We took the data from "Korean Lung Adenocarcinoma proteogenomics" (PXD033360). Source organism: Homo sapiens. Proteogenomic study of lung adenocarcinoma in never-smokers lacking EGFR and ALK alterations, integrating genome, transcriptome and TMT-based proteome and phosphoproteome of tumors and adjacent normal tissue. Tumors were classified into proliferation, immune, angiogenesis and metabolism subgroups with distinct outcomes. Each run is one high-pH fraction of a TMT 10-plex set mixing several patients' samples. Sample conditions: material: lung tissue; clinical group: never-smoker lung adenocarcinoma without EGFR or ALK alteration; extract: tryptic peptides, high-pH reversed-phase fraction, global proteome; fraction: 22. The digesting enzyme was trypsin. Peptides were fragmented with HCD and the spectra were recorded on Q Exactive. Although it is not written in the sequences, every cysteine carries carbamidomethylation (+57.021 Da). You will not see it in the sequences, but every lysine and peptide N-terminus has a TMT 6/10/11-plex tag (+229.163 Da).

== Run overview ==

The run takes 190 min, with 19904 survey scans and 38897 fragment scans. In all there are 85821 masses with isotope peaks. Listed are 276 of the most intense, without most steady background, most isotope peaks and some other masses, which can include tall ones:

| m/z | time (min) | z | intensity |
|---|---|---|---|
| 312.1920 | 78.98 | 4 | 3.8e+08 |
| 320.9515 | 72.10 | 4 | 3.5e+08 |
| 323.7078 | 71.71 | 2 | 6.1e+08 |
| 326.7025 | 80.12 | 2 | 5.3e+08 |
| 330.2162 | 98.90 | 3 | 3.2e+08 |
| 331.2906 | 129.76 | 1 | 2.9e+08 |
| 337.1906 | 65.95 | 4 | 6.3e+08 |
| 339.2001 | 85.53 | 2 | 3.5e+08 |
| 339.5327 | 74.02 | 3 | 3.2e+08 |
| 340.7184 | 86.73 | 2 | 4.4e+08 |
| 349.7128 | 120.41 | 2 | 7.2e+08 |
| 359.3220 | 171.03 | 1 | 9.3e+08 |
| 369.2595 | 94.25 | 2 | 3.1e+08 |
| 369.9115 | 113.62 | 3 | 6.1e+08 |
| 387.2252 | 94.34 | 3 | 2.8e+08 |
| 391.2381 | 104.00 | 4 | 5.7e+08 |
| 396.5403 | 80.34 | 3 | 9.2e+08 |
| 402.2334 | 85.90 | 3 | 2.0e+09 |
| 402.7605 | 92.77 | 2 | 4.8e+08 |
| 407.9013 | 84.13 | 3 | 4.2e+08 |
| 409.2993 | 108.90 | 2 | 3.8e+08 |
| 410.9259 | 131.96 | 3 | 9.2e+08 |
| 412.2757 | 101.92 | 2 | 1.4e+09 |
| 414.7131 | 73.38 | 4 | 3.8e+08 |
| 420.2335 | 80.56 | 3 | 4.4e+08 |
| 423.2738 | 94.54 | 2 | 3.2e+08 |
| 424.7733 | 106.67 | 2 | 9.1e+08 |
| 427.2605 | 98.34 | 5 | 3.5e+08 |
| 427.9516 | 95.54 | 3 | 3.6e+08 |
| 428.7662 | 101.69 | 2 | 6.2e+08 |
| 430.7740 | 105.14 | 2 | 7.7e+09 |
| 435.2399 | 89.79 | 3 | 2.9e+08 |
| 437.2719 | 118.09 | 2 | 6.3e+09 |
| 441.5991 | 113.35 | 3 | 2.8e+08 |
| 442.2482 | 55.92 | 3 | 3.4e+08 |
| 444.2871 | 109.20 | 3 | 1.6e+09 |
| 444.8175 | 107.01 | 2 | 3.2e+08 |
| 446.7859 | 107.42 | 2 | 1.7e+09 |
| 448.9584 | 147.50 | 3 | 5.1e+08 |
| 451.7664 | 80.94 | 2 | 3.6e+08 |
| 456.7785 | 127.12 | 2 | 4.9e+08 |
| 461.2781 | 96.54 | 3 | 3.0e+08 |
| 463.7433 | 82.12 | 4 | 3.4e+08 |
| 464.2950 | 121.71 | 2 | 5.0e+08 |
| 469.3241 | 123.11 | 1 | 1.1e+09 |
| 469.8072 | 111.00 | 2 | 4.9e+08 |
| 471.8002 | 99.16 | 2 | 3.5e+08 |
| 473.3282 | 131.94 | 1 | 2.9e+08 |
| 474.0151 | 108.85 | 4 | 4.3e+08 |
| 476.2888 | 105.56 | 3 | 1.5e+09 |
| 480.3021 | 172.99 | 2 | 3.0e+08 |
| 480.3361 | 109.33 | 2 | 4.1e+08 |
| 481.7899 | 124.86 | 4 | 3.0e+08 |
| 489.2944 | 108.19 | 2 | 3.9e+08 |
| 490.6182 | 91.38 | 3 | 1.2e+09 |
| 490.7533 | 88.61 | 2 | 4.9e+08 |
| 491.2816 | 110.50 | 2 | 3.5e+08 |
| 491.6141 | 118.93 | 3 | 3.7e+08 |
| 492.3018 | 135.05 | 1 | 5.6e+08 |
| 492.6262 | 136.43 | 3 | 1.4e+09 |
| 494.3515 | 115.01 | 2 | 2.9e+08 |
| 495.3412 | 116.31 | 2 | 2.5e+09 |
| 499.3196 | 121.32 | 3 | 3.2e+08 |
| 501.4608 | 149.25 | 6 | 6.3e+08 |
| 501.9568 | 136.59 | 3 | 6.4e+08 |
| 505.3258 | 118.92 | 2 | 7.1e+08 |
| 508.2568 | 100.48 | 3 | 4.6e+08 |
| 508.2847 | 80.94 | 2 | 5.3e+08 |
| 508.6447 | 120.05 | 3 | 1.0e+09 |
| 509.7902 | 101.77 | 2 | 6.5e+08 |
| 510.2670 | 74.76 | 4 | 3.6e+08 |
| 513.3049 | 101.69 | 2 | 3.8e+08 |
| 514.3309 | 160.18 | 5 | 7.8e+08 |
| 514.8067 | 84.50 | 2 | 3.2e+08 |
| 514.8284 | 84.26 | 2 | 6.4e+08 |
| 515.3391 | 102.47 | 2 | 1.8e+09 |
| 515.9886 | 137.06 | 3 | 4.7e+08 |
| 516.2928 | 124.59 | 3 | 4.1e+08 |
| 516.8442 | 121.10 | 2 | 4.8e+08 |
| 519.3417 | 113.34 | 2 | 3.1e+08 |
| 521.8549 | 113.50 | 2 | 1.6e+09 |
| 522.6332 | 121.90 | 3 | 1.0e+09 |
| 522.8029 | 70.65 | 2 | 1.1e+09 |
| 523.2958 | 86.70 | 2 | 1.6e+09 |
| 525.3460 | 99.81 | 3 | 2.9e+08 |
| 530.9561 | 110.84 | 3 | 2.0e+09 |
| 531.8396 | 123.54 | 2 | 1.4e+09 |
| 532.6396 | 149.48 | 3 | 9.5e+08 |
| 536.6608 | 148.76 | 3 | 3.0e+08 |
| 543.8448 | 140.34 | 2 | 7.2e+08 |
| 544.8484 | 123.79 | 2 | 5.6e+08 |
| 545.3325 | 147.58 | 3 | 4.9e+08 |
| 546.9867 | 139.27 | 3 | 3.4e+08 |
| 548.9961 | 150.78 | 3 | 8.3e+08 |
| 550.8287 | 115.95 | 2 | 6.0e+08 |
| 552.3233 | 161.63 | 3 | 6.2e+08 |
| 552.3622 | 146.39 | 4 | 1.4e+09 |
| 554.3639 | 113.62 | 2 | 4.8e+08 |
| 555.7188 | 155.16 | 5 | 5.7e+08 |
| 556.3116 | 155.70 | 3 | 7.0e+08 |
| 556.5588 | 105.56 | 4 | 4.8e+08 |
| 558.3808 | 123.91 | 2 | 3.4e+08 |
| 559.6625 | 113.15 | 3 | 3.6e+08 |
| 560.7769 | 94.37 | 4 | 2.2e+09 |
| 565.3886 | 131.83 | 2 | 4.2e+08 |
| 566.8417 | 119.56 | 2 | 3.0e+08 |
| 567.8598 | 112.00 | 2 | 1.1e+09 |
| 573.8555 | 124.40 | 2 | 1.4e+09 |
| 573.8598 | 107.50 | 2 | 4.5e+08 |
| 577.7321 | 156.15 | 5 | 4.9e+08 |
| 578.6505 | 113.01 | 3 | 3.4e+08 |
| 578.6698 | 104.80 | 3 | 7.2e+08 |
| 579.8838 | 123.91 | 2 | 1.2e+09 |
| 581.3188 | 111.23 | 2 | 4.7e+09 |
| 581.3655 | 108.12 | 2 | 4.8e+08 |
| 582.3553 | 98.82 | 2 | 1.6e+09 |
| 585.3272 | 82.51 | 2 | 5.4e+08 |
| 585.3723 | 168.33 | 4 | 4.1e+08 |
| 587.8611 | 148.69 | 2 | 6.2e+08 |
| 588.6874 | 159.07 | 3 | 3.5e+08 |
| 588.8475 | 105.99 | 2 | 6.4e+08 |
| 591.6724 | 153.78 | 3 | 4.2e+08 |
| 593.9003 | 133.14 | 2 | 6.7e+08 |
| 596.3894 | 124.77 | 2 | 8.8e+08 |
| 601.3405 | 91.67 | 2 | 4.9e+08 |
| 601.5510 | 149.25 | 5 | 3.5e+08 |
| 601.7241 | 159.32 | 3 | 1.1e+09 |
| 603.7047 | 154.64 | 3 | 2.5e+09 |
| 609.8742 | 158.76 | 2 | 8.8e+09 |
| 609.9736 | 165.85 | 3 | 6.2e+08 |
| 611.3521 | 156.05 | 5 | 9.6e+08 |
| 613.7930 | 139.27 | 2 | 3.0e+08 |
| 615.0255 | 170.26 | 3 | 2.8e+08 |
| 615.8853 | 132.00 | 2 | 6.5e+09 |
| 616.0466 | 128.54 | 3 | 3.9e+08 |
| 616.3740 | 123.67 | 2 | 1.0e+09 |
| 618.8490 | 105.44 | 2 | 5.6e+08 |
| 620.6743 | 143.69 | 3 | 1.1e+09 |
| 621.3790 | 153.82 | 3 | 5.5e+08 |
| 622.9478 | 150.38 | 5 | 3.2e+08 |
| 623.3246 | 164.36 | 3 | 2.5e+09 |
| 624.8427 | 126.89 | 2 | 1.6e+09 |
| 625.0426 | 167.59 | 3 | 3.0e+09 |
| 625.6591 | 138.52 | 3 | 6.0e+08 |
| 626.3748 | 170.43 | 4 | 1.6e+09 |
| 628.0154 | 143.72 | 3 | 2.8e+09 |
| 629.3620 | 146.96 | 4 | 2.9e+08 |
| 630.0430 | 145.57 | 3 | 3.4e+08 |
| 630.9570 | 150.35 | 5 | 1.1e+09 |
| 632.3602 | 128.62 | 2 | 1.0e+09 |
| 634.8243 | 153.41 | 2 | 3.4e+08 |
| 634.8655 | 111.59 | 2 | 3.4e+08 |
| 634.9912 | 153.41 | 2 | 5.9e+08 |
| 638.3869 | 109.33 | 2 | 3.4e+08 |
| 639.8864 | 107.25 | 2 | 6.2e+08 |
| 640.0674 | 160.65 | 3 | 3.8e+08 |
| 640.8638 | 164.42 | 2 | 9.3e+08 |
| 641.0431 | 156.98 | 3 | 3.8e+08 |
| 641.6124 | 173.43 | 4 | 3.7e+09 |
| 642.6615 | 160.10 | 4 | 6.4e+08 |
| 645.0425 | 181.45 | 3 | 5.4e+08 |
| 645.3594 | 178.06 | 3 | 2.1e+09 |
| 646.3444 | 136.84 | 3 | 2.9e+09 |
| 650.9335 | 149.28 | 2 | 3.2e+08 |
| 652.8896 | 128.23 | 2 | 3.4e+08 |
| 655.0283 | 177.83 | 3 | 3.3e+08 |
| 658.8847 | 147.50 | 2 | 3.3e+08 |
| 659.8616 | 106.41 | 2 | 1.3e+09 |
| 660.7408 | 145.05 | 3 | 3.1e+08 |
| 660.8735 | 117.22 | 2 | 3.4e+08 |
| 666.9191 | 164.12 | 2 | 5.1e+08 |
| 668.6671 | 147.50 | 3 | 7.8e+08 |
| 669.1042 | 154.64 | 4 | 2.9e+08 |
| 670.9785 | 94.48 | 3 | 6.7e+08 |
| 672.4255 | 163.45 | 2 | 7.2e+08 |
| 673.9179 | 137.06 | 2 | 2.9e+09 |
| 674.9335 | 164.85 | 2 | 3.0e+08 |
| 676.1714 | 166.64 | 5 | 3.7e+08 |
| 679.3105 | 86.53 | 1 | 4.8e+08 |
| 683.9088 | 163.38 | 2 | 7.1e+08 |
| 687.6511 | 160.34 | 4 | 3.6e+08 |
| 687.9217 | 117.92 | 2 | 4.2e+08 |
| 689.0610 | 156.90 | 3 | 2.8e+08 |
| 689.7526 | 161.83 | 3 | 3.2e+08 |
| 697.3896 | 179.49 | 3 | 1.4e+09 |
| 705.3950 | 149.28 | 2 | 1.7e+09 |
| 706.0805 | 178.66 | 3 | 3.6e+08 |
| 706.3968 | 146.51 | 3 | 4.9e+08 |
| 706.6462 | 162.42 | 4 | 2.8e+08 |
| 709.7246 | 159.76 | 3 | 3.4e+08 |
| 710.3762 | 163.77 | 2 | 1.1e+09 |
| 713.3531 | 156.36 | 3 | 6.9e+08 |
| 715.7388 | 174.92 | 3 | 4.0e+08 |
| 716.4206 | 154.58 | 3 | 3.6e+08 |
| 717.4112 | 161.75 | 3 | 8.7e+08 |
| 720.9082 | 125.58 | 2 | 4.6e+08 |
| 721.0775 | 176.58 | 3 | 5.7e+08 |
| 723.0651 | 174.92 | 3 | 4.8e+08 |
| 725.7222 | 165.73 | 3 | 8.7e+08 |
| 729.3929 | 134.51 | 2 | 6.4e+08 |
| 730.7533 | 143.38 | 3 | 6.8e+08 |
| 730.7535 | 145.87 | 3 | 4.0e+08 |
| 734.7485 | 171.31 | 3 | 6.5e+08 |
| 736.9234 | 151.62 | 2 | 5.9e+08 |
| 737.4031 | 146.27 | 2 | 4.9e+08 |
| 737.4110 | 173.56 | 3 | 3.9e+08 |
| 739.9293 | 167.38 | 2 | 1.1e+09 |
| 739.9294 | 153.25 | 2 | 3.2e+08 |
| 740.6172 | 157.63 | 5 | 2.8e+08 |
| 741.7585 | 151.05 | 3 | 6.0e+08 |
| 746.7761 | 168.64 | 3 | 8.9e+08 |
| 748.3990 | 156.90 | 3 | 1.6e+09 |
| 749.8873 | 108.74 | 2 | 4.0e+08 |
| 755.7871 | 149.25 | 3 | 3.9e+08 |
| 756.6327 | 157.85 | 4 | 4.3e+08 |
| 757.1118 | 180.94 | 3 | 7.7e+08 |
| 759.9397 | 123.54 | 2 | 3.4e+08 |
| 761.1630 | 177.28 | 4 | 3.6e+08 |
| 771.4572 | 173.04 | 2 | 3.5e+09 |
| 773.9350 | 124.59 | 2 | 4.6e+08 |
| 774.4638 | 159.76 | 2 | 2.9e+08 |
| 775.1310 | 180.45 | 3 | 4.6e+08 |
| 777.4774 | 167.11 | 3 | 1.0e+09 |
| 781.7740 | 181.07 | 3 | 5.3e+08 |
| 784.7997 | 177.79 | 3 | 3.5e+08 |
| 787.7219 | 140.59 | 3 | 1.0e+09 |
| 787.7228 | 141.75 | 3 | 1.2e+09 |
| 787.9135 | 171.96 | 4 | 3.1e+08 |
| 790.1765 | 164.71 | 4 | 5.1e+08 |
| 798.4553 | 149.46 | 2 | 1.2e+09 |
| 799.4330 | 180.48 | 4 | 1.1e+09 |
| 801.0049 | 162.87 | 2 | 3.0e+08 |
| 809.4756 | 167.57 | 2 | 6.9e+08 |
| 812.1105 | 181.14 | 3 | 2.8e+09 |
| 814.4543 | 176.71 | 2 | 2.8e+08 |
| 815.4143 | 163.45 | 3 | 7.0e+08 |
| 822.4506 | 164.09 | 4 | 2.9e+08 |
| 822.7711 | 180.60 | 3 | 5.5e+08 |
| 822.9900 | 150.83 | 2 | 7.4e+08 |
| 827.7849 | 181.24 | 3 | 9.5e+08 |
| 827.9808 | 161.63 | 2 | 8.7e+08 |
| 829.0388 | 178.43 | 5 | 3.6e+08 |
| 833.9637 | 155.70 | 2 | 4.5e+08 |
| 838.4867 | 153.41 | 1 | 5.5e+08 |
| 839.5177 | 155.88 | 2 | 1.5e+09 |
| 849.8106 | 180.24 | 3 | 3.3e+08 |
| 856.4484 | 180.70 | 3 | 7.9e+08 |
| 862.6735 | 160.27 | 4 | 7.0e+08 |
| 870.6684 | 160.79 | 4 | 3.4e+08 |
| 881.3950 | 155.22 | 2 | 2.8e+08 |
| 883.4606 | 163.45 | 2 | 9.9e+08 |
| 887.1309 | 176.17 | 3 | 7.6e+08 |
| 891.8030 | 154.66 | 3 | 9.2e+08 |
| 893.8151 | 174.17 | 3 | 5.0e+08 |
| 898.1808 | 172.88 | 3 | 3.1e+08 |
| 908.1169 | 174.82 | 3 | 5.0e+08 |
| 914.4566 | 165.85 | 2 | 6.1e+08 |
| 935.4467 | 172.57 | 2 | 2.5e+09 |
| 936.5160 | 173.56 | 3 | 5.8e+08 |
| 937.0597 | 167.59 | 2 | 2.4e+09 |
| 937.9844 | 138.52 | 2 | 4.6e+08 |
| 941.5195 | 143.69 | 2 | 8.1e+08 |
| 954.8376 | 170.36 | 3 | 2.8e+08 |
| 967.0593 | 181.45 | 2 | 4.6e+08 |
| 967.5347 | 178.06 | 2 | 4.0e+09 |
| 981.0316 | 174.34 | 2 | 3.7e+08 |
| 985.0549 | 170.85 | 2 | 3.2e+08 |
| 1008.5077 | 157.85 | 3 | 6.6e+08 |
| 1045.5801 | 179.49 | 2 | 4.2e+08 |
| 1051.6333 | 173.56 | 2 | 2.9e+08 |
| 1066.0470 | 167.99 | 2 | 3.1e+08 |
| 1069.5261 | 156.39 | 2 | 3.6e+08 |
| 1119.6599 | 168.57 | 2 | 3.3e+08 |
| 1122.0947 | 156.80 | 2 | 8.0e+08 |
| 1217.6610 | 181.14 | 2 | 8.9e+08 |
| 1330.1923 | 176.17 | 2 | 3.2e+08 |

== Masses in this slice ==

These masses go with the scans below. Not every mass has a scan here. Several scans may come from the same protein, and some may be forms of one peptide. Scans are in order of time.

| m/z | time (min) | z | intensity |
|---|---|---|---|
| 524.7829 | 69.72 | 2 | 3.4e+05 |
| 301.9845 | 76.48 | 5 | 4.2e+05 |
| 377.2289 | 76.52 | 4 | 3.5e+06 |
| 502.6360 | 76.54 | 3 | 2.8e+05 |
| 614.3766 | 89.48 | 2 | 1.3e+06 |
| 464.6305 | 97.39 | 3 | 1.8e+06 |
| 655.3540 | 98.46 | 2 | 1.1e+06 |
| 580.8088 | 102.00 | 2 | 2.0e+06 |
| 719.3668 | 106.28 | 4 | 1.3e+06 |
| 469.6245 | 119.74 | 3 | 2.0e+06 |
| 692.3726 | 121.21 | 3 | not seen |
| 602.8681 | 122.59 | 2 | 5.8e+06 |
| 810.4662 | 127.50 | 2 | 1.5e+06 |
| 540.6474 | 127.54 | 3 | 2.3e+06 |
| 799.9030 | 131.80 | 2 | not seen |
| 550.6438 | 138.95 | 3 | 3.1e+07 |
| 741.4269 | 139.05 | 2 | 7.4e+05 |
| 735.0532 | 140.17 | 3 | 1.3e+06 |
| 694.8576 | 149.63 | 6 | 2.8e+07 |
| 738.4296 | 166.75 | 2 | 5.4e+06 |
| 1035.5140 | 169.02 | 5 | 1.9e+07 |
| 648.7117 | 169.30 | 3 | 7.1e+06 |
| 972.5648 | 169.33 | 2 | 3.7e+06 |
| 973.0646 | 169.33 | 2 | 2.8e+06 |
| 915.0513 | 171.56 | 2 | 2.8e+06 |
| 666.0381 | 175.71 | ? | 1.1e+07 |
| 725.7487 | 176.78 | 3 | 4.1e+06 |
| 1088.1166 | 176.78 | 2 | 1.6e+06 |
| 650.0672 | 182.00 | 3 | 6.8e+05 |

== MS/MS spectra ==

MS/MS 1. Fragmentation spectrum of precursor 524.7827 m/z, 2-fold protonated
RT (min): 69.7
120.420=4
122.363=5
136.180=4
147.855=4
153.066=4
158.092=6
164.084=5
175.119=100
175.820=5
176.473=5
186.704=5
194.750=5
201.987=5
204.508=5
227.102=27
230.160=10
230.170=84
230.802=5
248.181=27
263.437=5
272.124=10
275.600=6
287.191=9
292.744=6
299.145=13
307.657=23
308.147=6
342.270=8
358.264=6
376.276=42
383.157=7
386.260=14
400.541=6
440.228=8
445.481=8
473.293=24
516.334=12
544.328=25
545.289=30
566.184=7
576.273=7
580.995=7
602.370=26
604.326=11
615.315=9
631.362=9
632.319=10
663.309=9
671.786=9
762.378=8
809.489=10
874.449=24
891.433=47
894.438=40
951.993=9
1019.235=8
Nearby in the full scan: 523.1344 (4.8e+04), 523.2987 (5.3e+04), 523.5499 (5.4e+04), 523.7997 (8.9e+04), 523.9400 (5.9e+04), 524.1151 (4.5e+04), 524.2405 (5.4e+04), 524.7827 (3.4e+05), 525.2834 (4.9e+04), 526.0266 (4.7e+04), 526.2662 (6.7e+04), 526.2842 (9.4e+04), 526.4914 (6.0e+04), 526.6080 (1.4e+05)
Assignment: GVSASQDR
Confidence: firm
Explained peaks: 158.092 [y1-NH3]; 175.119 [y1]; 230.170 [intact tag]; 287.191 [b1]; 358.264 [a2]; 386.260 [b2]; 473.293 [b3]; 516.334 [a4]; 544.328 [b4]; 576.273 [y5]; 631.362 [b5]; 663.309 [y6]; 762.378 [y7]; 874.449 [b7]

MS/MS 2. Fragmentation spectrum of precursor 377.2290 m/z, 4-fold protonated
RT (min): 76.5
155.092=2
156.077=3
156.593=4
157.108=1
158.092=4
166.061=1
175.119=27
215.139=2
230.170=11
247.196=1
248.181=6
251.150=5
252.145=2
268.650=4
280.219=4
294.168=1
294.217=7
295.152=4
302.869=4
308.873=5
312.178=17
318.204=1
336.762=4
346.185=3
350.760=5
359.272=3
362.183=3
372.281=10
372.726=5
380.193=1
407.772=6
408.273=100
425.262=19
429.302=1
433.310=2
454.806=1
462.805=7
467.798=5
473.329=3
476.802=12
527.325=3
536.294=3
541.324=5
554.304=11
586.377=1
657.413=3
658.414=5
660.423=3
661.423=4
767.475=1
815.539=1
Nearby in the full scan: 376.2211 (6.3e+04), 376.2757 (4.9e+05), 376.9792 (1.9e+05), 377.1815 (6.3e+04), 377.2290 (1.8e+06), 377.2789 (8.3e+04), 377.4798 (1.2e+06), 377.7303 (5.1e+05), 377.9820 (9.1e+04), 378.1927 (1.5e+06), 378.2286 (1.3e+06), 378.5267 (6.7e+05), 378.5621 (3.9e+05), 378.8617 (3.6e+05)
Assignment: KIDHELHR
Confidence: firm
Explained peaks: 156.593 [y2 2+]; 157.108 [y1-H2O]; 158.092 [y1-NH3]; 175.119 [y1]; 230.170 [intact tag]; 251.150 [int LH]; 268.650 [y4-H2O 2+]; 294.168 [y2-H2O]; 294.217 [b1 2+]; 295.152 [y2-NH3]; 312.178 [y2]; 318.204 [b4 3+]; 346.185 [y5 2+]; 350.760 [b2 2+]; 362.183 [int HEL-H2O]; 372.726 [precursor-H2O 4+]; 380.193 [int HEL]; 408.273 [b3 2+]; 425.262 [y3]; 467.798 [b4-H2O 2+]; 476.802 [b4 2+]; 536.294 [y4-H2O]; 541.324 [b5 2+]; 554.304 [y4]; 815.539 [b3]

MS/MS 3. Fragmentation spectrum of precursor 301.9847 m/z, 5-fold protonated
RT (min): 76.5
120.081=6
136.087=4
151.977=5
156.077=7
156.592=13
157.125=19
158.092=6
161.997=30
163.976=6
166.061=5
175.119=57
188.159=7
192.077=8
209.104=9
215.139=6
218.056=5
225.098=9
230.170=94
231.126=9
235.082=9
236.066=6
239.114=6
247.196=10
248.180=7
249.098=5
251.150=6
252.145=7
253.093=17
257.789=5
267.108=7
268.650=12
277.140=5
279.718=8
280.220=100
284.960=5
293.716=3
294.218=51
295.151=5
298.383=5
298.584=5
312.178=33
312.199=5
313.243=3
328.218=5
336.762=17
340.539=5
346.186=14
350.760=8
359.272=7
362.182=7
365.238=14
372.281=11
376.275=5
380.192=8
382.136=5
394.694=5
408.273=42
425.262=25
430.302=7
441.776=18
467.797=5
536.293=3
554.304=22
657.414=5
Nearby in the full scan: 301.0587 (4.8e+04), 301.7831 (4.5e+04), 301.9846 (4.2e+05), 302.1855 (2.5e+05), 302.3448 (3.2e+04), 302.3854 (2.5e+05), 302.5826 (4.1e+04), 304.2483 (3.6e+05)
The same neutral mass as scan 2, in a different charge state and at about the same time. Shared peaks include scan 2's b2 2+, b3 2+, y1, y2, y2 2+, y3, y4 and y5 2+.
Assignment: KIDHELHR
Confidence: firm
Explained peaks: 156.592 [y2 2+]; 158.092 [y1-NH3]; 175.119 [y1]; 230.170 [intact tag]; 231.126 [y5 3+]; 268.650 [y4-H2O 2+]; 294.218 [b1 2+]; 295.151 [y2-NH3]; 298.383 [precursor-H2O 5+]; 298.584 [precursor-H2O 5+ iso1]; 312.178 [y2]; 346.186 [y5 2+]; 350.760 [b2 2+]; 362.182 [int HEL-H2O]; 380.192 [int HEL]; 382.136 [int DHE]; 394.694 [y6-H2O 2+]; 408.273 [b3 2+]; 425.262 [y3]; 467.797 [b4-H2O 2+]; 536.293 [y4-H2O]; 554.304 [y4]

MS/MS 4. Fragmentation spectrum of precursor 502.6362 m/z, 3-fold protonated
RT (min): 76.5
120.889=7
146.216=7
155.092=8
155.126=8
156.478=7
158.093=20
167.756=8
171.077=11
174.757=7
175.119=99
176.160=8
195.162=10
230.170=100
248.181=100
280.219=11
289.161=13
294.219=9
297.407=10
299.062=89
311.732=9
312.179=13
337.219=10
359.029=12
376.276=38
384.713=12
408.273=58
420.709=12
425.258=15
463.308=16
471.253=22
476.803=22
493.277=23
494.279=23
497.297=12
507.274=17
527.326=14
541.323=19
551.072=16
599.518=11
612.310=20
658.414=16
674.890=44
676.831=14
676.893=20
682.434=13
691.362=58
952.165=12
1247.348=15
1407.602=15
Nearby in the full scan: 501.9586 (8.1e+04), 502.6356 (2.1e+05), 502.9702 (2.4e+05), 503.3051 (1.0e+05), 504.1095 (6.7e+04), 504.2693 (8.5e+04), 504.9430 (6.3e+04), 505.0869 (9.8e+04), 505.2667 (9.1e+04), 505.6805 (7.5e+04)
Same neutral mass as scan 2, in a different charge state and at about the same time. Shared peaks include that scan's b1 2+, b3 2+, b4 2+, b5 2+, y1, y2 and y3.
Assignment: KIDHELHR
Confidence: firm
Explained peaks: 158.093 [y1-NH3]; 175.119 [y1]; 230.170 [intact tag]; 294.219 [b1 2+]; 312.179 [y2]; 408.273 [b3 2+]; 425.258 [y3]; 476.803 [b4 2+]; 541.323 [b5 2+]; 691.362 [y5]

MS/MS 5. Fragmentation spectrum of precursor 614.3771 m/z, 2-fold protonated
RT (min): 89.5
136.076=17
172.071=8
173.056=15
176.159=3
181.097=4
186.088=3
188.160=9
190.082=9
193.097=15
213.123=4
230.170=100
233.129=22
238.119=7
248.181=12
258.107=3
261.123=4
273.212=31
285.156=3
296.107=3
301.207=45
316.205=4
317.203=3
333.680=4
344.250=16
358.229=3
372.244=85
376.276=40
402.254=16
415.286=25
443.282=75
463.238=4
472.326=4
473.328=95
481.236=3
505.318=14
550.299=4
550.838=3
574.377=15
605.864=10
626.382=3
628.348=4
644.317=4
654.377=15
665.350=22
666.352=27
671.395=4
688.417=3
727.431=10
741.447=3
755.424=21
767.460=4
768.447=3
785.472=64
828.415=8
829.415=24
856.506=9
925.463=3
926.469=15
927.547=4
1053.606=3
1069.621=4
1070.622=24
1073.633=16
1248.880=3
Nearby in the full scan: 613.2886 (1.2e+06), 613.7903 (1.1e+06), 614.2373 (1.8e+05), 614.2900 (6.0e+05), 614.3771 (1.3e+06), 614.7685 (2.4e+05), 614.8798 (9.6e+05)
Assignment: AAAPNTPK
Confidence: firm
Explained peaks: 230.170 [intact tag]; 273.212 [a1]; 301.207 [b1]; 344.250 [a2]; 372.244 [b2]; 376.276 [y1]; 415.286 [a3]; 443.282 [b3]; 473.328 [y2]; 574.377 [y3]; 605.864 [precursor-NH3 2+]; 626.382 [a5]; 654.377 [b5]; 671.395 [y4-NH3]; 688.417 [y4]; 727.431 [a6]; 755.424 [b6]; 767.460 [y5-H2O]; 768.447 [y5-NH3]; 785.472 [y5]; 856.506 [y6]; 927.547 [y7]

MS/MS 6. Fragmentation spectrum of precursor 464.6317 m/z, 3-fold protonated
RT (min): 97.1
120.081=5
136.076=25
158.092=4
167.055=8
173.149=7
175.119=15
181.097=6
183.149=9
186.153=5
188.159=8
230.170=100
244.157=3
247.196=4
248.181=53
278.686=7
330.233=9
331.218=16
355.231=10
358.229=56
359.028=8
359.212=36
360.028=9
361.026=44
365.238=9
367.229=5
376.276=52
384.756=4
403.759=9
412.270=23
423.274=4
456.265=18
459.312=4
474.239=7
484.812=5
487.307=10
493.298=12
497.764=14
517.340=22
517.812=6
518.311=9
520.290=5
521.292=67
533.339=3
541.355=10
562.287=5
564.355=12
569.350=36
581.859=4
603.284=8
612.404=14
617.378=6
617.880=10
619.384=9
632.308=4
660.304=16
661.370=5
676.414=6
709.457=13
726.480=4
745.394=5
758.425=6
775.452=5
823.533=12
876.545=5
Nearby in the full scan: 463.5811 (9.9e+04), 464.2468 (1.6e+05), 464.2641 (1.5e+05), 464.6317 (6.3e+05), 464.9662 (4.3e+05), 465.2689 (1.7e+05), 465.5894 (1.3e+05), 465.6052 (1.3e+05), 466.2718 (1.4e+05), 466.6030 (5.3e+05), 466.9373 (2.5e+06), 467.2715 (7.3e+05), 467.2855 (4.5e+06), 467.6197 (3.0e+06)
Assignment: EPLPPPRK
Confidence: good
Explained peaks: 230.170 [intact tag]; 331.218 [a1]; 355.231 [y4-NH3 2+]; 359.212 [b1]; 376.276 [y1]; 403.759 [y5-NH3 2+]; 412.270 [y5 2+]; 456.265 [b2]; 517.340 [y7 2+]; 541.355 [a3]; 569.350 [b3]; 612.404 [y3-NH3]; 709.457 [y4-NH3]; 726.480 [y4]; 823.533 [y5]

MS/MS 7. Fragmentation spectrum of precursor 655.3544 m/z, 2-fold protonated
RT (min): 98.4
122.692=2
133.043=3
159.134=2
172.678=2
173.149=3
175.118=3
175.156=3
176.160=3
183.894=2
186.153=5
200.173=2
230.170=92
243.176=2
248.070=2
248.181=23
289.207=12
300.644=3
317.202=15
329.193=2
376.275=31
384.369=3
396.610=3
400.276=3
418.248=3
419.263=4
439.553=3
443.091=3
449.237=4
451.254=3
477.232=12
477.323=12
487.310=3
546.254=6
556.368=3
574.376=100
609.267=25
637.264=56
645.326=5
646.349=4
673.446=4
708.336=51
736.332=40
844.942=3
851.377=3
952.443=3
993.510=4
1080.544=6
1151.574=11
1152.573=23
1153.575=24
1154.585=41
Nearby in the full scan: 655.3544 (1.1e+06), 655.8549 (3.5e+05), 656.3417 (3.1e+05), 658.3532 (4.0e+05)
Assignment: SCCVPTK
Confidence: firm
Explained peaks: 133.043 [C(cam) immonium]; 230.170 [intact tag]; 289.207 [a1]; 317.202 [b1]; 376.275 [y1]; 449.237 [a2]; 477.232 [b2]; 477.323 [y2]; 556.368 [y3-H2O]; 574.376 [y3]; 609.267 [a3]; 637.264 [b3]; 646.349 [precursor-H2O 2+]; 673.446 [y4]; 708.336 [a4]; 736.332 [b4]; 993.510 [y6]

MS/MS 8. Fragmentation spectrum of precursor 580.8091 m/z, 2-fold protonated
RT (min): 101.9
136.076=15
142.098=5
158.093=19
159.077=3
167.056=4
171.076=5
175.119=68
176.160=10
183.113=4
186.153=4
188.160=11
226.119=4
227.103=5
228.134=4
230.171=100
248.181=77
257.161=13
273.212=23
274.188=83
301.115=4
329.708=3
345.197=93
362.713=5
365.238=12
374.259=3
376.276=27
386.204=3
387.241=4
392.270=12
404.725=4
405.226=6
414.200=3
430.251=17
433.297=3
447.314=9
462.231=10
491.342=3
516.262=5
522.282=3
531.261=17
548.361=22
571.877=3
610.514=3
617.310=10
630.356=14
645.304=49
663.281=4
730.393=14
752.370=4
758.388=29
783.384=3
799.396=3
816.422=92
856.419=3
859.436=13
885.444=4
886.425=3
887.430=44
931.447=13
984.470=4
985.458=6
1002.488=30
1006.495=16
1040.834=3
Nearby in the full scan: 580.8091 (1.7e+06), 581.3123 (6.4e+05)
Assignment: N[Deamidated]GENLEVR
Confidence: firm
Explained peaks: 158.093 [y1-NH3]; 175.119 [y1]; 228.134 [int NL]; 230.171 [intact tag]; 257.161 [y2-NH3]; 274.188 [y2]; 301.115 [int GEN]; 345.197 [b1]; 386.204 [y3-NH3]; 414.200 [int GENL]; 531.261 [b3]; 617.310 [a4]; 630.356 [y5]; 645.304 [b4]; 730.393 [a5]; 758.388 [b5]; 799.396 [y7-NH3]; 816.422 [y7]; 859.436 [a6]; 887.430 [b6]

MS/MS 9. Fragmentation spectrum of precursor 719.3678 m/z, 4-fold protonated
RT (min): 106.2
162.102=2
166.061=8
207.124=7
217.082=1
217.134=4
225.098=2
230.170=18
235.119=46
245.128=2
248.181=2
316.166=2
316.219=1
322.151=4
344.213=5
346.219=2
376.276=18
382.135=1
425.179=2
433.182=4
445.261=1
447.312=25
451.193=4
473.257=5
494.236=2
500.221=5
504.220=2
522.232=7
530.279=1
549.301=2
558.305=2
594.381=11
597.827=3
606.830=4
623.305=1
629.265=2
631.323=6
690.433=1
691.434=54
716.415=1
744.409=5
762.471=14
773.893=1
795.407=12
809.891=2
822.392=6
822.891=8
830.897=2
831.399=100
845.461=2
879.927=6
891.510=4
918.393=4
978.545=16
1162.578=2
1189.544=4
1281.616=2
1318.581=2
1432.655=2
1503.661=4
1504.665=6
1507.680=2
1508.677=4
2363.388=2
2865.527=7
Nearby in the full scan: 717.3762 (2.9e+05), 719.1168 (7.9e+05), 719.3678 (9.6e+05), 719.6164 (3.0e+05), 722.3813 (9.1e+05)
Assignment: NEGTITTSENRGGDPHSEAPFAK at M+1
Confidence: firm
Explained peaks: 207.124 [int PH-CO]; 217.082 [int SE]; 217.134 [int PF-CO]; 225.098 [int HS]; 230.170 [intact tag]; 235.119 [int PH]; 245.128 [int PF]; 316.166 [int APF]; 316.219 [a1]; 322.151 [int PHS]; 344.213 [b1]; 346.219 [y4 2+]; 376.276 [y1]; 425.179 [int HSEA]; 445.261 [a2]; 447.312 [y2]; 451.193 [int PHSE]; 473.257 [b2]; 522.232 [int PHSEA]; 530.279 [b3]; 549.301 [y8-H2O 2+]; 558.305 [y8 2+]; 594.381 [y3]; 597.827 [y9-H2O 2+]; 606.830 [y9 2+]; 631.323 [b4]; 691.434 [y4]; 716.415 [a5]; 744.409 [b5]; 762.471 [y5]; 773.893 [b13 2+]; 822.392 [b14-H2O 2+]; 822.891 [b14-NH3 2+]; 831.399 [b14 2+]; 845.461 [b6]; 879.927 [b15 2+]; 891.510 [y6]; 978.545 [y7]; 1162.578 [b9]

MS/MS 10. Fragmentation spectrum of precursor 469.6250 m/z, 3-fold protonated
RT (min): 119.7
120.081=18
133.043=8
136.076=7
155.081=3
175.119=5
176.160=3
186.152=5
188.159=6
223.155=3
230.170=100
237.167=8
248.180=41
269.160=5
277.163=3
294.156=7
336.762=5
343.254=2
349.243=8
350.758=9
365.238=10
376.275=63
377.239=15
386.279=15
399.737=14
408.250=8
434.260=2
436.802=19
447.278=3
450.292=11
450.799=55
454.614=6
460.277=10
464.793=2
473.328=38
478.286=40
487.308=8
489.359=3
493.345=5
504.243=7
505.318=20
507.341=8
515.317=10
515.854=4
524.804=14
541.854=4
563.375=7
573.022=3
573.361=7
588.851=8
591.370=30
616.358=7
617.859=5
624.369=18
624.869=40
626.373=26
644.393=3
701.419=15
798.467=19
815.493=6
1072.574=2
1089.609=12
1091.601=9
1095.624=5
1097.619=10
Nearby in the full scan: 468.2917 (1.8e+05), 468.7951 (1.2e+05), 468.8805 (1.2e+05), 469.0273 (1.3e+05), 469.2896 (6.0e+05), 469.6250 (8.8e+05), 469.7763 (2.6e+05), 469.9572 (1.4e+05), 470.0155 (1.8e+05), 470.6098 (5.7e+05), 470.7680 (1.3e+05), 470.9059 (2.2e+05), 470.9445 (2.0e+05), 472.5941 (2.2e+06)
Assignment: FTLPGREK at M+1
Confidence: firm
Explained peaks: 120.081 [F immonium]; 230.170 [intact tag]; 349.243 [a1]; 376.275 [y1]; 377.239 [b1]; 399.737 [y5-NH3 2+]; 408.250 [y5 2+]; 450.292 [a2]; 460.277 [b2-H2O]; 464.793 [y6 2+]; 478.286 [b2]; 487.308 [y2-H2O]; 505.318 [y2]; 515.317 [y7 2+]; 563.375 [a3]; 573.361 [b3-H2O]; 591.370 [b3]; 644.393 [y3-NH3]; 701.419 [y4-NH3]; 798.467 [y5-NH3]; 815.493 [y5]

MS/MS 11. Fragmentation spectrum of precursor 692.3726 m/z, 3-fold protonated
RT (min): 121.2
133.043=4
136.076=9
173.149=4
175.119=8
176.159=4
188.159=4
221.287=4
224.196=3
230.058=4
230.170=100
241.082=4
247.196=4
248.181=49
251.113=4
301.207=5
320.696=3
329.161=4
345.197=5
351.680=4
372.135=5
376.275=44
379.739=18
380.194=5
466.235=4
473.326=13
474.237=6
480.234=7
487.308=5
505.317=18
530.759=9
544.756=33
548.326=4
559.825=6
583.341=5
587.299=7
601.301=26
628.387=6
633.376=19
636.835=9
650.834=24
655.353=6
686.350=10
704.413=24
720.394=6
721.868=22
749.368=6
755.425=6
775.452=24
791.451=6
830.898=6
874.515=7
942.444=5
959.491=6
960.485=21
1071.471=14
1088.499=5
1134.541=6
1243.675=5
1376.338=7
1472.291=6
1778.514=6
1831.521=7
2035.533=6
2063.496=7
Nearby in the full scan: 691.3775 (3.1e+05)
Assignment: DEERAEEIVAAQEK
Confidence: firm
Explained peaks: 230.170 [intact tag]; 345.197 [b1]; 376.275 [y1]; 380.194 [b4 2+]; 474.237 [b2]; 480.234 [b6 2+]; 487.308 [y2-H2O]; 505.317 [y2]; 544.756 [b7 2+]; 601.301 [b8 2+]; 633.376 [y3]; 650.834 [b9 2+]; 686.350 [b10 2+]; 704.413 [y4]; 721.868 [b11 2+]; 775.452 [y5]; 874.515 [y6]; 942.444 [b6-NH3]; 1071.471 [b7-NH3]; 1088.499 [b7]

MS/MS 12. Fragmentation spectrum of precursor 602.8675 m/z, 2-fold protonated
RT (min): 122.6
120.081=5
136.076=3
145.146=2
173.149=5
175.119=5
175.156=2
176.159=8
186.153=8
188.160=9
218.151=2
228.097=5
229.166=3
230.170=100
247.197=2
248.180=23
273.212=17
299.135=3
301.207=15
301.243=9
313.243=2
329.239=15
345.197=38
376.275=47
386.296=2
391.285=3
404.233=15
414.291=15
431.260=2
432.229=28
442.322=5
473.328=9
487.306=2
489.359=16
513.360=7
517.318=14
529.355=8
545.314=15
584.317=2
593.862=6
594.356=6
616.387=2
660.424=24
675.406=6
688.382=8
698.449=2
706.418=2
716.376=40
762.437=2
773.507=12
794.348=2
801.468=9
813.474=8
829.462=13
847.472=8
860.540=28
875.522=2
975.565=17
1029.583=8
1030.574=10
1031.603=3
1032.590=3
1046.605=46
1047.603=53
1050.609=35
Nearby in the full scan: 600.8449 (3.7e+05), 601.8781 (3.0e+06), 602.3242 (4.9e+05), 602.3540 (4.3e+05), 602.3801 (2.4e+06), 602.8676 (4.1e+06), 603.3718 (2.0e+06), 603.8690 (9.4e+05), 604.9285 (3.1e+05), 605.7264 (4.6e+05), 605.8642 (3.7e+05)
Assignment: DSLGNLK
Confidence: good
Explained peaks: 230.170 [intact tag]; 345.197 [b1]; 376.275 [y1]; 404.233 [a2]; 432.229 [b2]; 489.359 [y2]; 517.318 [a3]; 545.314 [b3]; 593.862 [precursor-H2O 2+]; 594.356 [precursor-NH3 2+]; 660.424 [y4]; 688.382 [a5]; 716.376 [b5]; 773.507 [y5]; 801.468 [a6]; 829.462 [b6]; 860.540 [y6]

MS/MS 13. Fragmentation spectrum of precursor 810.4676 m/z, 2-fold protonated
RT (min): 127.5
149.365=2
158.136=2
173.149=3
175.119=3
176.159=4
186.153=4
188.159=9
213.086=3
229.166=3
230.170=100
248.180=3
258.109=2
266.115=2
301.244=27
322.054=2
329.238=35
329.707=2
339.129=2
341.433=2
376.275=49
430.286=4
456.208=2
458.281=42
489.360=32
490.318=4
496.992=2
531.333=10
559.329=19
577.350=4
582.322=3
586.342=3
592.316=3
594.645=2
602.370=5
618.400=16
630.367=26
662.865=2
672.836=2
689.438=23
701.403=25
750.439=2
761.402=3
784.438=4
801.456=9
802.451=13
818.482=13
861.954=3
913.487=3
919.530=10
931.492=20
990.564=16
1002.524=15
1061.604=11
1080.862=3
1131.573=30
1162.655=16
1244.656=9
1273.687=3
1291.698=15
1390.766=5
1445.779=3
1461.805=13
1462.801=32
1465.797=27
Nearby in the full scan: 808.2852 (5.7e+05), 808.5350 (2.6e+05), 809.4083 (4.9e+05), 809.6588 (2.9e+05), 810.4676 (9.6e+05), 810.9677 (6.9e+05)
Assignment: VETAATEAELK
Confidence: firm
Explained peaks: 230.170 [intact tag]; 301.244 [a1]; 329.238 [b1]; 376.275 [y1]; 430.286 [a2]; 458.281 [b2]; 489.360 [y2]; 531.333 [a3]; 559.329 [b3]; 602.370 [a4]; 618.400 [y3]; 630.367 [b4]; 689.438 [y4]; 701.403 [b5]; 784.438 [b6-H2O]; 801.456 [precursor-H2O 2+]; 802.451 [b6]; 818.482 [y5]; 913.487 [b7-H2O]; 919.530 [y6]; 931.492 [b7]; 990.564 [y7]; 1002.524 [b8]; 1061.604 [y8]; 1131.573 [b9]; 1162.655 [y9]; 1244.656 [b10]; 1273.687 [y10-H2O]; 1291.698 [y10]

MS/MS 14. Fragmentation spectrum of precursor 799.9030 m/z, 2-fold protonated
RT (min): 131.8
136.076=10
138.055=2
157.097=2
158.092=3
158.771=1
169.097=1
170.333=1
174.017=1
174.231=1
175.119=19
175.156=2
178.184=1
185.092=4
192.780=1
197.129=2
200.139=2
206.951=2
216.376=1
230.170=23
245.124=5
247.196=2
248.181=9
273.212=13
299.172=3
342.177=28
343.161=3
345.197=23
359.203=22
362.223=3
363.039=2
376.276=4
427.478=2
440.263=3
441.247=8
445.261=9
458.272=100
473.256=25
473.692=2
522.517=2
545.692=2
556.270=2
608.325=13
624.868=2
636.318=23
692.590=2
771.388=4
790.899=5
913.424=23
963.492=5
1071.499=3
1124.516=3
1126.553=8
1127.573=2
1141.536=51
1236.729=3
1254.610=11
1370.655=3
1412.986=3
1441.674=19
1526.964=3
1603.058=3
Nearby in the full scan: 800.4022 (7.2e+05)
Assignment: DQYYNIDVPSR
Confidence: firm
Explained peaks: 136.076 [Y immonium]; 157.097 [int PS-CO]; 158.092 [y1-NH3]; 175.119 [y1]; 185.092 [int PS]; 197.129 [int VP]; 230.170 [intact tag]; 245.124 [y2-NH3]; 342.177 [y3-NH3]; 343.161 [int NID]; 345.197 [b1]; 359.203 [y3]; 440.263 [y4-H2O]; 441.247 [y4-NH3]; 445.261 [a2]; 458.272 [y4]; 473.256 [b2]; 556.270 [y5-NH3]; 608.325 [a3]; 636.318 [b3]; 790.899 [precursor-H2O 2+]; 913.424 [b5]; 963.492 [y8]; 1124.516 [b7-NH3]; 1126.553 [y9]; 1141.536 [b7]; 1254.610 [y10]

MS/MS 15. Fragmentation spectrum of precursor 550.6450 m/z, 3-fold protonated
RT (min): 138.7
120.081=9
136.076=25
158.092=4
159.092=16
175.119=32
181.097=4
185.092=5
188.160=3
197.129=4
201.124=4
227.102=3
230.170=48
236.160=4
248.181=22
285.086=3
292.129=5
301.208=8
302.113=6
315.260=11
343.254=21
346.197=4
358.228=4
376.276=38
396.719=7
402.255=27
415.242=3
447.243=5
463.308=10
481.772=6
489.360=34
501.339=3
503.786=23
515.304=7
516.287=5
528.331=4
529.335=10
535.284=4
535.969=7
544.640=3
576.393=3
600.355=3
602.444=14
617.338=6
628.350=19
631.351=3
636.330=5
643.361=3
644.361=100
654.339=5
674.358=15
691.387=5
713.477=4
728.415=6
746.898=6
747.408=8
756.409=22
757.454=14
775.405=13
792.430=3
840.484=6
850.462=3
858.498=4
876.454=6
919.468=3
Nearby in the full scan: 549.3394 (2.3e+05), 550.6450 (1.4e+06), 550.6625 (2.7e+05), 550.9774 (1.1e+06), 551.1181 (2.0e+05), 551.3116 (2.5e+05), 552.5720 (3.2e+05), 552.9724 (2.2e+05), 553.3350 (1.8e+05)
Assignment: LWDLTTGTTTRR
Confidence: firm
Explained peaks: 158.092 [y1-NH3]; 159.092 [W immonium]; 175.119 [y1]; 230.170 [intact tag]; 302.113 [int WD]; 315.260 [a1]; 343.254 [b1]; 346.197 [y6 2+]; 396.719 [y7 2+]; 415.242 [y3-NH3]; 447.243 [y8 2+]; 501.339 [a2]; 503.786 [y9 2+]; 515.304 [y4-H2O]; 516.287 [y4-NH3]; 529.335 [b2]; 544.640 [precursor-H2O 3+]; 617.338 [y5-NH3]; 644.361 [b3]; 654.339 [y11 2+]; 674.358 [y6-NH3]; 691.387 [y6]; 775.405 [y7-NH3]; 792.430 [y7]; 840.484 [b5-H2O]; 858.498 [b5]; 876.454 [y8-NH3]

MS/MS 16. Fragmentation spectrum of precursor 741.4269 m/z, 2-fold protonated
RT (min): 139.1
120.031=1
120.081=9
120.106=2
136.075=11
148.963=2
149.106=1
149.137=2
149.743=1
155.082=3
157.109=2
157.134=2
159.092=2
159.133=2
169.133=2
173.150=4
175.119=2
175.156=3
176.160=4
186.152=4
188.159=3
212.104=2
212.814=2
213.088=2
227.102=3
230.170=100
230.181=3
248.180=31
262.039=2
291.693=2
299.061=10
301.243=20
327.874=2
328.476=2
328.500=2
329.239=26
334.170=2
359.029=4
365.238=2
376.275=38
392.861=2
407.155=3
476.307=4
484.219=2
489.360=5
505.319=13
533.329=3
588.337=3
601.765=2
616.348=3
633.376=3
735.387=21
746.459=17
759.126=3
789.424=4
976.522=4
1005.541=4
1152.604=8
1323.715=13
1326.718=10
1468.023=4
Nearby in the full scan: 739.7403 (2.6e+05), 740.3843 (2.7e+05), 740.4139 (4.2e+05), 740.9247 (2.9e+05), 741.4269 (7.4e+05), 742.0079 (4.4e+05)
Assignment: VQMM[Oxidation]LQEK at M+1
Confidence: good
Explained peaks: 230.170 [intact tag]; 301.243 [a1]; 329.239 [b1]; 376.275 [y1]; 505.319 [y2]; 588.337 [b3]; 616.348 [y3-NH3]; 633.376 [y3]; 746.459 [y4]; 976.522 [b6]; 1152.604 [y7]

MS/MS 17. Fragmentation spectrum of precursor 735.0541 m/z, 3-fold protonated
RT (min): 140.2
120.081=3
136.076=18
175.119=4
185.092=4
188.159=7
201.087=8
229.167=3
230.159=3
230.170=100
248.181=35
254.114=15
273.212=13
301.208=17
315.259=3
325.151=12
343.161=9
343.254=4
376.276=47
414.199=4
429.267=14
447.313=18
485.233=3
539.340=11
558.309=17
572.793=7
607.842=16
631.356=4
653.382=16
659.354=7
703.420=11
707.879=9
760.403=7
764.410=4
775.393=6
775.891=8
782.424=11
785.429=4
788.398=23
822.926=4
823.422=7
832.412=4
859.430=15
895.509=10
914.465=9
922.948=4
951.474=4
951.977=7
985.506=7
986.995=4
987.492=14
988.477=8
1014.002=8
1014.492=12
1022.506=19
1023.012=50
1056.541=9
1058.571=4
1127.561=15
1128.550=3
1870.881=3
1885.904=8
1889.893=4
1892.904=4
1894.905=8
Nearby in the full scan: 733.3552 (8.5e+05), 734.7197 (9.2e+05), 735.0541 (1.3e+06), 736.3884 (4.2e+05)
Assignment: AQETEAERYLENYK at M+1
Confidence: firm
Explained peaks: 136.076 [Y immonium]; 201.087 [int EA]; 230.170 [intact tag]; 273.212 [a1]; 301.208 [b1]; 376.276 [y1]; 429.267 [b2]; 539.340 [y2]; 558.309 [b3]; 572.793 [b8 2+]; 607.842 [y7 2+]; 653.382 [y3]; 659.354 [b4]; 707.879 [y9 2+]; 760.403 [a5]; 764.410 [y4-H2O]; 775.393 [b11 2+]; 775.891 [b11 2+ iso1]; 782.424 [y4]; 788.398 [b5]; 822.926 [y11 2+]; 823.422 [y11 2+ iso1]; 832.412 [b12 2+]; 859.430 [b6]; 895.509 [y5]; 951.474 [y13 2+]; 951.977 [y13 2+ iso1]; 988.477 [b7]; 1058.571 [y6]; 1127.561 [b8-NH3]

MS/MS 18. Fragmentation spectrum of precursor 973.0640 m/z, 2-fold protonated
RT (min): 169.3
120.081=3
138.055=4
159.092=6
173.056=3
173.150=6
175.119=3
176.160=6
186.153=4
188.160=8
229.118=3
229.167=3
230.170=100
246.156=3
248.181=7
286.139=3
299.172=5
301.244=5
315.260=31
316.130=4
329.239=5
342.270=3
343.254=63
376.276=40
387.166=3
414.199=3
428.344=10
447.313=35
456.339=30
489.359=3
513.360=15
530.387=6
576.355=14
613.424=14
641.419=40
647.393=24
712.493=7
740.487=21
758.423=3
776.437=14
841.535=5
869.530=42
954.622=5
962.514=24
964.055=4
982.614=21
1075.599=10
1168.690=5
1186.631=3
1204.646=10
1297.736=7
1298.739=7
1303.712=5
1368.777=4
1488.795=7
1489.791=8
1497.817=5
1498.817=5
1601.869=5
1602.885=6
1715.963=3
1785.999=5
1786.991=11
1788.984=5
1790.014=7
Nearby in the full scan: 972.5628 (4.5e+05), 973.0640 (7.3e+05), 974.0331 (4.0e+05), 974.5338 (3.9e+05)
Assignment: LIGQVEIWEAEAK at M+1
Confidence: firm
Explained peaks: 159.092 [W immonium]; 229.118 [int VE]; 230.170 [intact tag]; 299.172 [int IGQ]; 315.260 [a1]; 316.130 [int WE]; 343.254 [b1]; 376.276 [y1]; 387.166 [int WEA]; 414.199 [int GQVE]; 428.344 [a2]; 447.313 [y2]; 456.339 [b2]; 513.360 [b3]; 576.355 [y3]; 613.424 [a4]; 641.419 [b4]; 647.393 [y4]; 712.493 [a5]; 740.487 [b5]; 758.423 [y5-H2O]; 776.437 [y5]; 841.535 [a6]; 869.530 [b6]; 954.622 [a7]; 962.514 [y6]; 964.055 [precursor-NH3 2+]; 982.614 [b7]; 1075.599 [y7]; 1168.690 [b8]; 1186.631 [y8-H2O]; 1204.646 [y8]; 1297.736 [b9]; 1298.739 [b9 iso1]; 1303.712 [y9]; 1368.777 [b10]; 1488.795 [y11]; 1489.791 [y11 iso1]; 1497.817 [b11]; 1498.817 [b11 iso1]; 1601.869 [y12]; 1602.885 [y12 iso1]

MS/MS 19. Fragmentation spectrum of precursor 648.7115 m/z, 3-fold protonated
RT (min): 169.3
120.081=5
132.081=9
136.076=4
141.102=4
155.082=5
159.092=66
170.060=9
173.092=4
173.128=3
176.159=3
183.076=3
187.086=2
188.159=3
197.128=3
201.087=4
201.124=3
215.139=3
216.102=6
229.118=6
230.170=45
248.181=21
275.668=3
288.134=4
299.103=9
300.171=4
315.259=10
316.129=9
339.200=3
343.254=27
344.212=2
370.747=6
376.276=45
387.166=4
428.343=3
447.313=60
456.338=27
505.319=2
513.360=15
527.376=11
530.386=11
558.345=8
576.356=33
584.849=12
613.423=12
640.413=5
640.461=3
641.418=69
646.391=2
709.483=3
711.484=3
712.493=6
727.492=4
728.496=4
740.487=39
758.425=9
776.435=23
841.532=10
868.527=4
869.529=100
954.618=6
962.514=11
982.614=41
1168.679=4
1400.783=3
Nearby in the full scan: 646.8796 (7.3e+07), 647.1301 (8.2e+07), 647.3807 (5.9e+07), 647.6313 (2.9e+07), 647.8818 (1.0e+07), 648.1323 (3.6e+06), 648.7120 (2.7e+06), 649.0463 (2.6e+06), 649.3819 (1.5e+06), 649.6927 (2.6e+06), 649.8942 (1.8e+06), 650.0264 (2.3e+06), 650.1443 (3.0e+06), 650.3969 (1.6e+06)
Assignment: LIGQVEIWEAEAK
Confidence: firm
Explained peaks: 159.092 [W immonium]; 173.092 [int EA-CO]; 183.076 [int EA-H2O]; 201.087 [int EA]; 201.124 [int VE-CO]; 229.118 [int VE]; 230.170 [intact tag]; 288.134 [int WE-CO]; 300.171 [int IW]; 315.259 [a1]; 316.129 [int WE]; 343.254 [b1]; 376.276 [y1]; 387.166 [int WEA]; 428.343 [a2]; 447.313 [y2]; 456.338 [b2]; 513.360 [b3]; 558.345 [y3-H2O]; 576.356 [y3]; 613.423 [a4]; 641.418 [b4]; 712.493 [a5]; 740.487 [b5]; 758.425 [y5-H2O]; 776.435 [y5]; 841.532 [a6]; 869.529 [b6]; 954.618 [a7]; 962.514 [y6]; 982.614 [b7]

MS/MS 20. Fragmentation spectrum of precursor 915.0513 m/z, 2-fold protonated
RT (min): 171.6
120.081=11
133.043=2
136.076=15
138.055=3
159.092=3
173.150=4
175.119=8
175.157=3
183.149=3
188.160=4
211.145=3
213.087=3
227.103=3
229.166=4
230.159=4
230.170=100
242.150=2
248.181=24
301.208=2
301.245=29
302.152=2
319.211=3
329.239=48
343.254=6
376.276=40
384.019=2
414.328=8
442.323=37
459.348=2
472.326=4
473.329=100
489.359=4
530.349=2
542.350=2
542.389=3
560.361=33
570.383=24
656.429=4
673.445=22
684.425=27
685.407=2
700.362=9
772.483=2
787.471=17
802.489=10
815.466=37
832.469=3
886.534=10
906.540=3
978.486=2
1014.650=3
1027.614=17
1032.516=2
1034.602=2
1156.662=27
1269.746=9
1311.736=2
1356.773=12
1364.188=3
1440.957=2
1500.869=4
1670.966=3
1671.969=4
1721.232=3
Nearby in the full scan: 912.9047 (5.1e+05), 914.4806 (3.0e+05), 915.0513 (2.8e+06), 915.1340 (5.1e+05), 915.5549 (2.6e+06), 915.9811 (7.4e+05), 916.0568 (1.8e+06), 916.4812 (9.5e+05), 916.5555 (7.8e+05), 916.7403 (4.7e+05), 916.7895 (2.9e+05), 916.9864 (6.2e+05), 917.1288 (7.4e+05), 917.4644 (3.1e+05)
Assignment: VLQNMVLELSPK
Confidence: firm
Explained peaks: 230.170 [intact tag]; 242.150 [int LQ]; 301.245 [a1]; 329.239 [b1]; 376.276 [y1]; 414.328 [a2]; 442.323 [b2]; 473.329 [y2]; 542.350 [y3-H2O]; 542.389 [a3]; 560.361 [y3]; 570.383 [b3]; 656.429 [a4]; 673.445 [y4]; 684.425 [b4]; 787.471 [a5]; 802.489 [y5]; 815.466 [b5]; 906.540 [precursor-NH3 2+]; 1014.650 [y7]; 1027.614 [b7]; 1156.662 [b8]; 1269.746 [b9]; 1356.773 [b10]; 1500.869 [y11]

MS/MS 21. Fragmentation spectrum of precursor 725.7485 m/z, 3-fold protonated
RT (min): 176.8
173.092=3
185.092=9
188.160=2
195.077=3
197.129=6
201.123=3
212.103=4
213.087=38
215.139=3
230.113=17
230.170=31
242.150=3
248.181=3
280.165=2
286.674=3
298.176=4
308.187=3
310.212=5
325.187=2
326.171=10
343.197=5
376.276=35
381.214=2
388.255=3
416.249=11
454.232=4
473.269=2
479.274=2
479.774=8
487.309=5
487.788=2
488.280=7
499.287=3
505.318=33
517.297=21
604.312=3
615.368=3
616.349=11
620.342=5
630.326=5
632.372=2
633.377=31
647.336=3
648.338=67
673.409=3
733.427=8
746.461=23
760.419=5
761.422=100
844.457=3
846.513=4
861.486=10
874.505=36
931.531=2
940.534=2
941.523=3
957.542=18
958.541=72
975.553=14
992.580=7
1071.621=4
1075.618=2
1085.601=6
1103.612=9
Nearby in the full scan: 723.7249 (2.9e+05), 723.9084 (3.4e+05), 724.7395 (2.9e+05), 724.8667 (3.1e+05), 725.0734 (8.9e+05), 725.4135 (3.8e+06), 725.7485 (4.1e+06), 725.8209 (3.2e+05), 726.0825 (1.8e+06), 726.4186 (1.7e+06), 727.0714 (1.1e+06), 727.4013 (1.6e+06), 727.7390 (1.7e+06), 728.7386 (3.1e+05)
Assignment: WTMLITQLPDIQEK at M+1
Confidence: firm
Explained peaks: 185.092 [int PD-CO]; 197.129 [int IT-H2O]; 212.103 [int TQ-H2O]; 213.087 [int PD]; 215.139 [int IT]; 230.113 [int TQ]; 230.170 [intact tag]; 242.150 [int QL]; 308.187 [y3-H2O 2+]; 325.187 [int ITQ-H2O]; 326.171 [int LPD]; 343.197 [int ITQ]; 376.276 [y1]; 388.255 [a1]; 416.249 [b1]; 454.232 [int QLPD]; 479.774 [y6 2+]; 487.309 [y2-H2O]; 499.287 [b2-H2O]; 505.318 [y2]; 517.297 [b2]; 615.368 [y3-H2O]; 616.349 [y3-NH3]; 620.342 [a3]; 630.326 [b3-H2O]; 633.377 [y3]; 648.338 [b3]; 733.427 [a4]; 746.461 [y4]; 761.422 [b4]; 844.457 [y5-NH3]; 846.513 [a5]; 861.486 [y5]; 874.505 [b5]; 940.534 [y6-H2O]; 941.523 [y6-NH3]; 957.542 [b6-H2O]; 958.541 [y6]; 975.553 [b6]; 1071.621 [y7]; 1075.618 [a7]; 1085.601 [b7-H2O]; 1103.612 [b7]

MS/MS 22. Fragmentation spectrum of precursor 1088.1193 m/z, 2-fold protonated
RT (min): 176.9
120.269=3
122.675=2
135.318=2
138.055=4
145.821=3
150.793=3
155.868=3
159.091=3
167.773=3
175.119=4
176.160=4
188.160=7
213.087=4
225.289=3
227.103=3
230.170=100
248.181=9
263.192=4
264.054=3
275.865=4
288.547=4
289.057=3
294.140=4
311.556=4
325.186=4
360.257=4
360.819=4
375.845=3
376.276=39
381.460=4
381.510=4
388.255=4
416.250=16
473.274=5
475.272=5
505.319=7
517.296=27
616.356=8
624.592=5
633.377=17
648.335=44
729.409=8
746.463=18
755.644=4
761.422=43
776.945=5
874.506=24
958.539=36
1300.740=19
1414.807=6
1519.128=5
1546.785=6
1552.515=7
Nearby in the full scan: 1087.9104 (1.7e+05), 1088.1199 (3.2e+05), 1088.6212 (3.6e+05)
Assignment: WTMLITQLPDIQEK at M+1
Confidence: firm
Explained peaks: 159.091 [W immonium]; 213.087 [int PD]; 230.170 [intact tag]; 376.276 [y1]; 388.255 [a1]; 416.250 [b1]; 505.319 [y2]; 517.296 [b2]; 616.356 [y3-NH3]; 633.377 [y3]; 648.335 [b3]; 746.463 [y4]; 761.422 [b4]; 874.506 [b5]; 958.539 [y6]; 1300.740 [y9]

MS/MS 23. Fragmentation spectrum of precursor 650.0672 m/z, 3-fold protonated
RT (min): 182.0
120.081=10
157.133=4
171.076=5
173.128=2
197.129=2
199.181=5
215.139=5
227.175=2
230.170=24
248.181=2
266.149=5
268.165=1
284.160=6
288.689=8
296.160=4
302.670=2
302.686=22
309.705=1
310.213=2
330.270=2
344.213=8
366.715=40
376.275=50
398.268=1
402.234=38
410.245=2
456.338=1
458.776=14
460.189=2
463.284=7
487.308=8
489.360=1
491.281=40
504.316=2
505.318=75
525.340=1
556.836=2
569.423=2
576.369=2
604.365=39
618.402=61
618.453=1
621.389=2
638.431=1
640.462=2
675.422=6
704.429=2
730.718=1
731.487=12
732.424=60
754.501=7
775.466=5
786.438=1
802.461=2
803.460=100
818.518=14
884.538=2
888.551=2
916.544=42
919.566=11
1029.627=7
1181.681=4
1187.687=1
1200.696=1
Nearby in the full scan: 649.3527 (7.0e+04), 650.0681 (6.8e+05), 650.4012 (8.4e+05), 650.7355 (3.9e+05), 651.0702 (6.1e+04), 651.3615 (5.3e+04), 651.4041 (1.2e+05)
Assignment: NFIQAILTSLIEK
Confidence: firm
Explained peaks: 120.081 [F immonium]; 197.129 [int LT-H2O]; 199.181 [int IL-CO]; 215.139 [int LT]; 227.175 [int IL]; 230.170 [intact tag]; 309.705 [y3 2+]; 344.213 [b1]; 376.275 [y1]; 463.284 [a2]; 487.308 [y2-H2O]; 491.281 [b2]; 505.318 [y2]; 576.369 [a3]; 604.365 [b3]; 618.402 [y3]; 704.429 [a4]; 731.487 [y4]; 732.424 [b4]; 775.466 [a5]; 786.438 [b5-NH3]; 803.460 [b5]; 818.518 [y5]; 888.551 [a6]; 916.544 [b6]; 919.566 [y6]; 1029.627 [b7]

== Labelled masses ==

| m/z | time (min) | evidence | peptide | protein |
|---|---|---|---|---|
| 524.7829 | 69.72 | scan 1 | GVSASQDR | ANKHD1 |
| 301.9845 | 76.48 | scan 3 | KIDHELHR | SYNE2 |
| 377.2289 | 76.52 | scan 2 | KIDHELHR | SYNE2 |
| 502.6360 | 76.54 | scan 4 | KIDHELHR | SYNE2 |
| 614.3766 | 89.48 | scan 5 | AAAPNTPK | PRG4 |
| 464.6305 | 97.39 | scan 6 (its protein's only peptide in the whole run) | EPLPPPRK | ISY1 (rests on one peptide) |
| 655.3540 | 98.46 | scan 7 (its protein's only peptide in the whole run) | SCCVPTK | INHBA (or a close relative) (rests on one peptide) |
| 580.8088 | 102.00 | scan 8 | N[Deamidated]GENLEVR | TCN1 |
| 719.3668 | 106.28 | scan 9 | NEGTITTSENRGGDPHSEAPFAK at M+1 | SYNE2 |
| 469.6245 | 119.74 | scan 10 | FTLPGREK at M+1 | SYNE2 |
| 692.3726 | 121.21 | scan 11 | DEERAEEIVAAQEK | TRRAP |
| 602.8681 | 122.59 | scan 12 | DSLGNLK | SYNE2 (or a close relative) |
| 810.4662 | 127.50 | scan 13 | VETAATEAELK | SYNE2 |
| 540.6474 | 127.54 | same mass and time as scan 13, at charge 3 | VETAATEAELK | SYNE2 |
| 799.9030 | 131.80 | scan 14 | DQYYNIDVPSR | PRG4 |
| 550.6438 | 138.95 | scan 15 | LWDLTTGTTTRR | RACK1 |
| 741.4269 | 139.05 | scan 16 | VQMM[Oxidation]LQEK at M+1 | SYNE2 |
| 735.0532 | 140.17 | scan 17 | AQETEAERYLENYK at M+1 | SYNE2 |
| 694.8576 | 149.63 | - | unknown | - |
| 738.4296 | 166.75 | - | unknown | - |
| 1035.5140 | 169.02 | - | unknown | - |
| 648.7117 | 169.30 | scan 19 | LIGQVEIWEAEAK | SYNE2 |
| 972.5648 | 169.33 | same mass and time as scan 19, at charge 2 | LIGQVEIWEAEAK | SYNE2 |
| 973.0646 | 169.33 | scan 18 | LIGQVEIWEAEAK at M+1 | SYNE2 |
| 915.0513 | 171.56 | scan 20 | VLQNMVLELSPK | SYNE2 |
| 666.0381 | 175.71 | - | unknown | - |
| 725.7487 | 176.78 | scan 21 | WTMLITQLPDIQEK at M+1 | SYNE2 |
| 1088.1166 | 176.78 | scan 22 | WTMLITQLPDIQEK at M+1 | SYNE2 |
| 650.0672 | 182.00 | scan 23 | NFIQAILTSLIEK | TRRAP |

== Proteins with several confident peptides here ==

- Scans 2, 3, 4, 9, 10, 12, 13, 16, 17, 18, 19, 20, 21 and 22: 10 peptides of Nesprin-2 (SYNE2, Q8WXH0). These scans cover residues 742-754, 1050-1072, 2373-2380, 2572-2578, 2861-2871, 3136-3147, 3349-3362, 4329-4336, 4931-4938 and 5037-5050 of its 6885 residues. 1 of the peptides could also come from a close relative.
- Scans 5 and 14: 2 peptides of Proteoglycan 4 (PRG4, Q92954). These scans cover residues 671-678 and 1373-1383 of its 1404 residues.
- Scans 11 and 23: 2 peptides of Transformation/transcription domain-associated protein (TRRAP, Q9Y4A5). These scans cover residues 1223-1236 and 2345-2357 of its 3859 residues.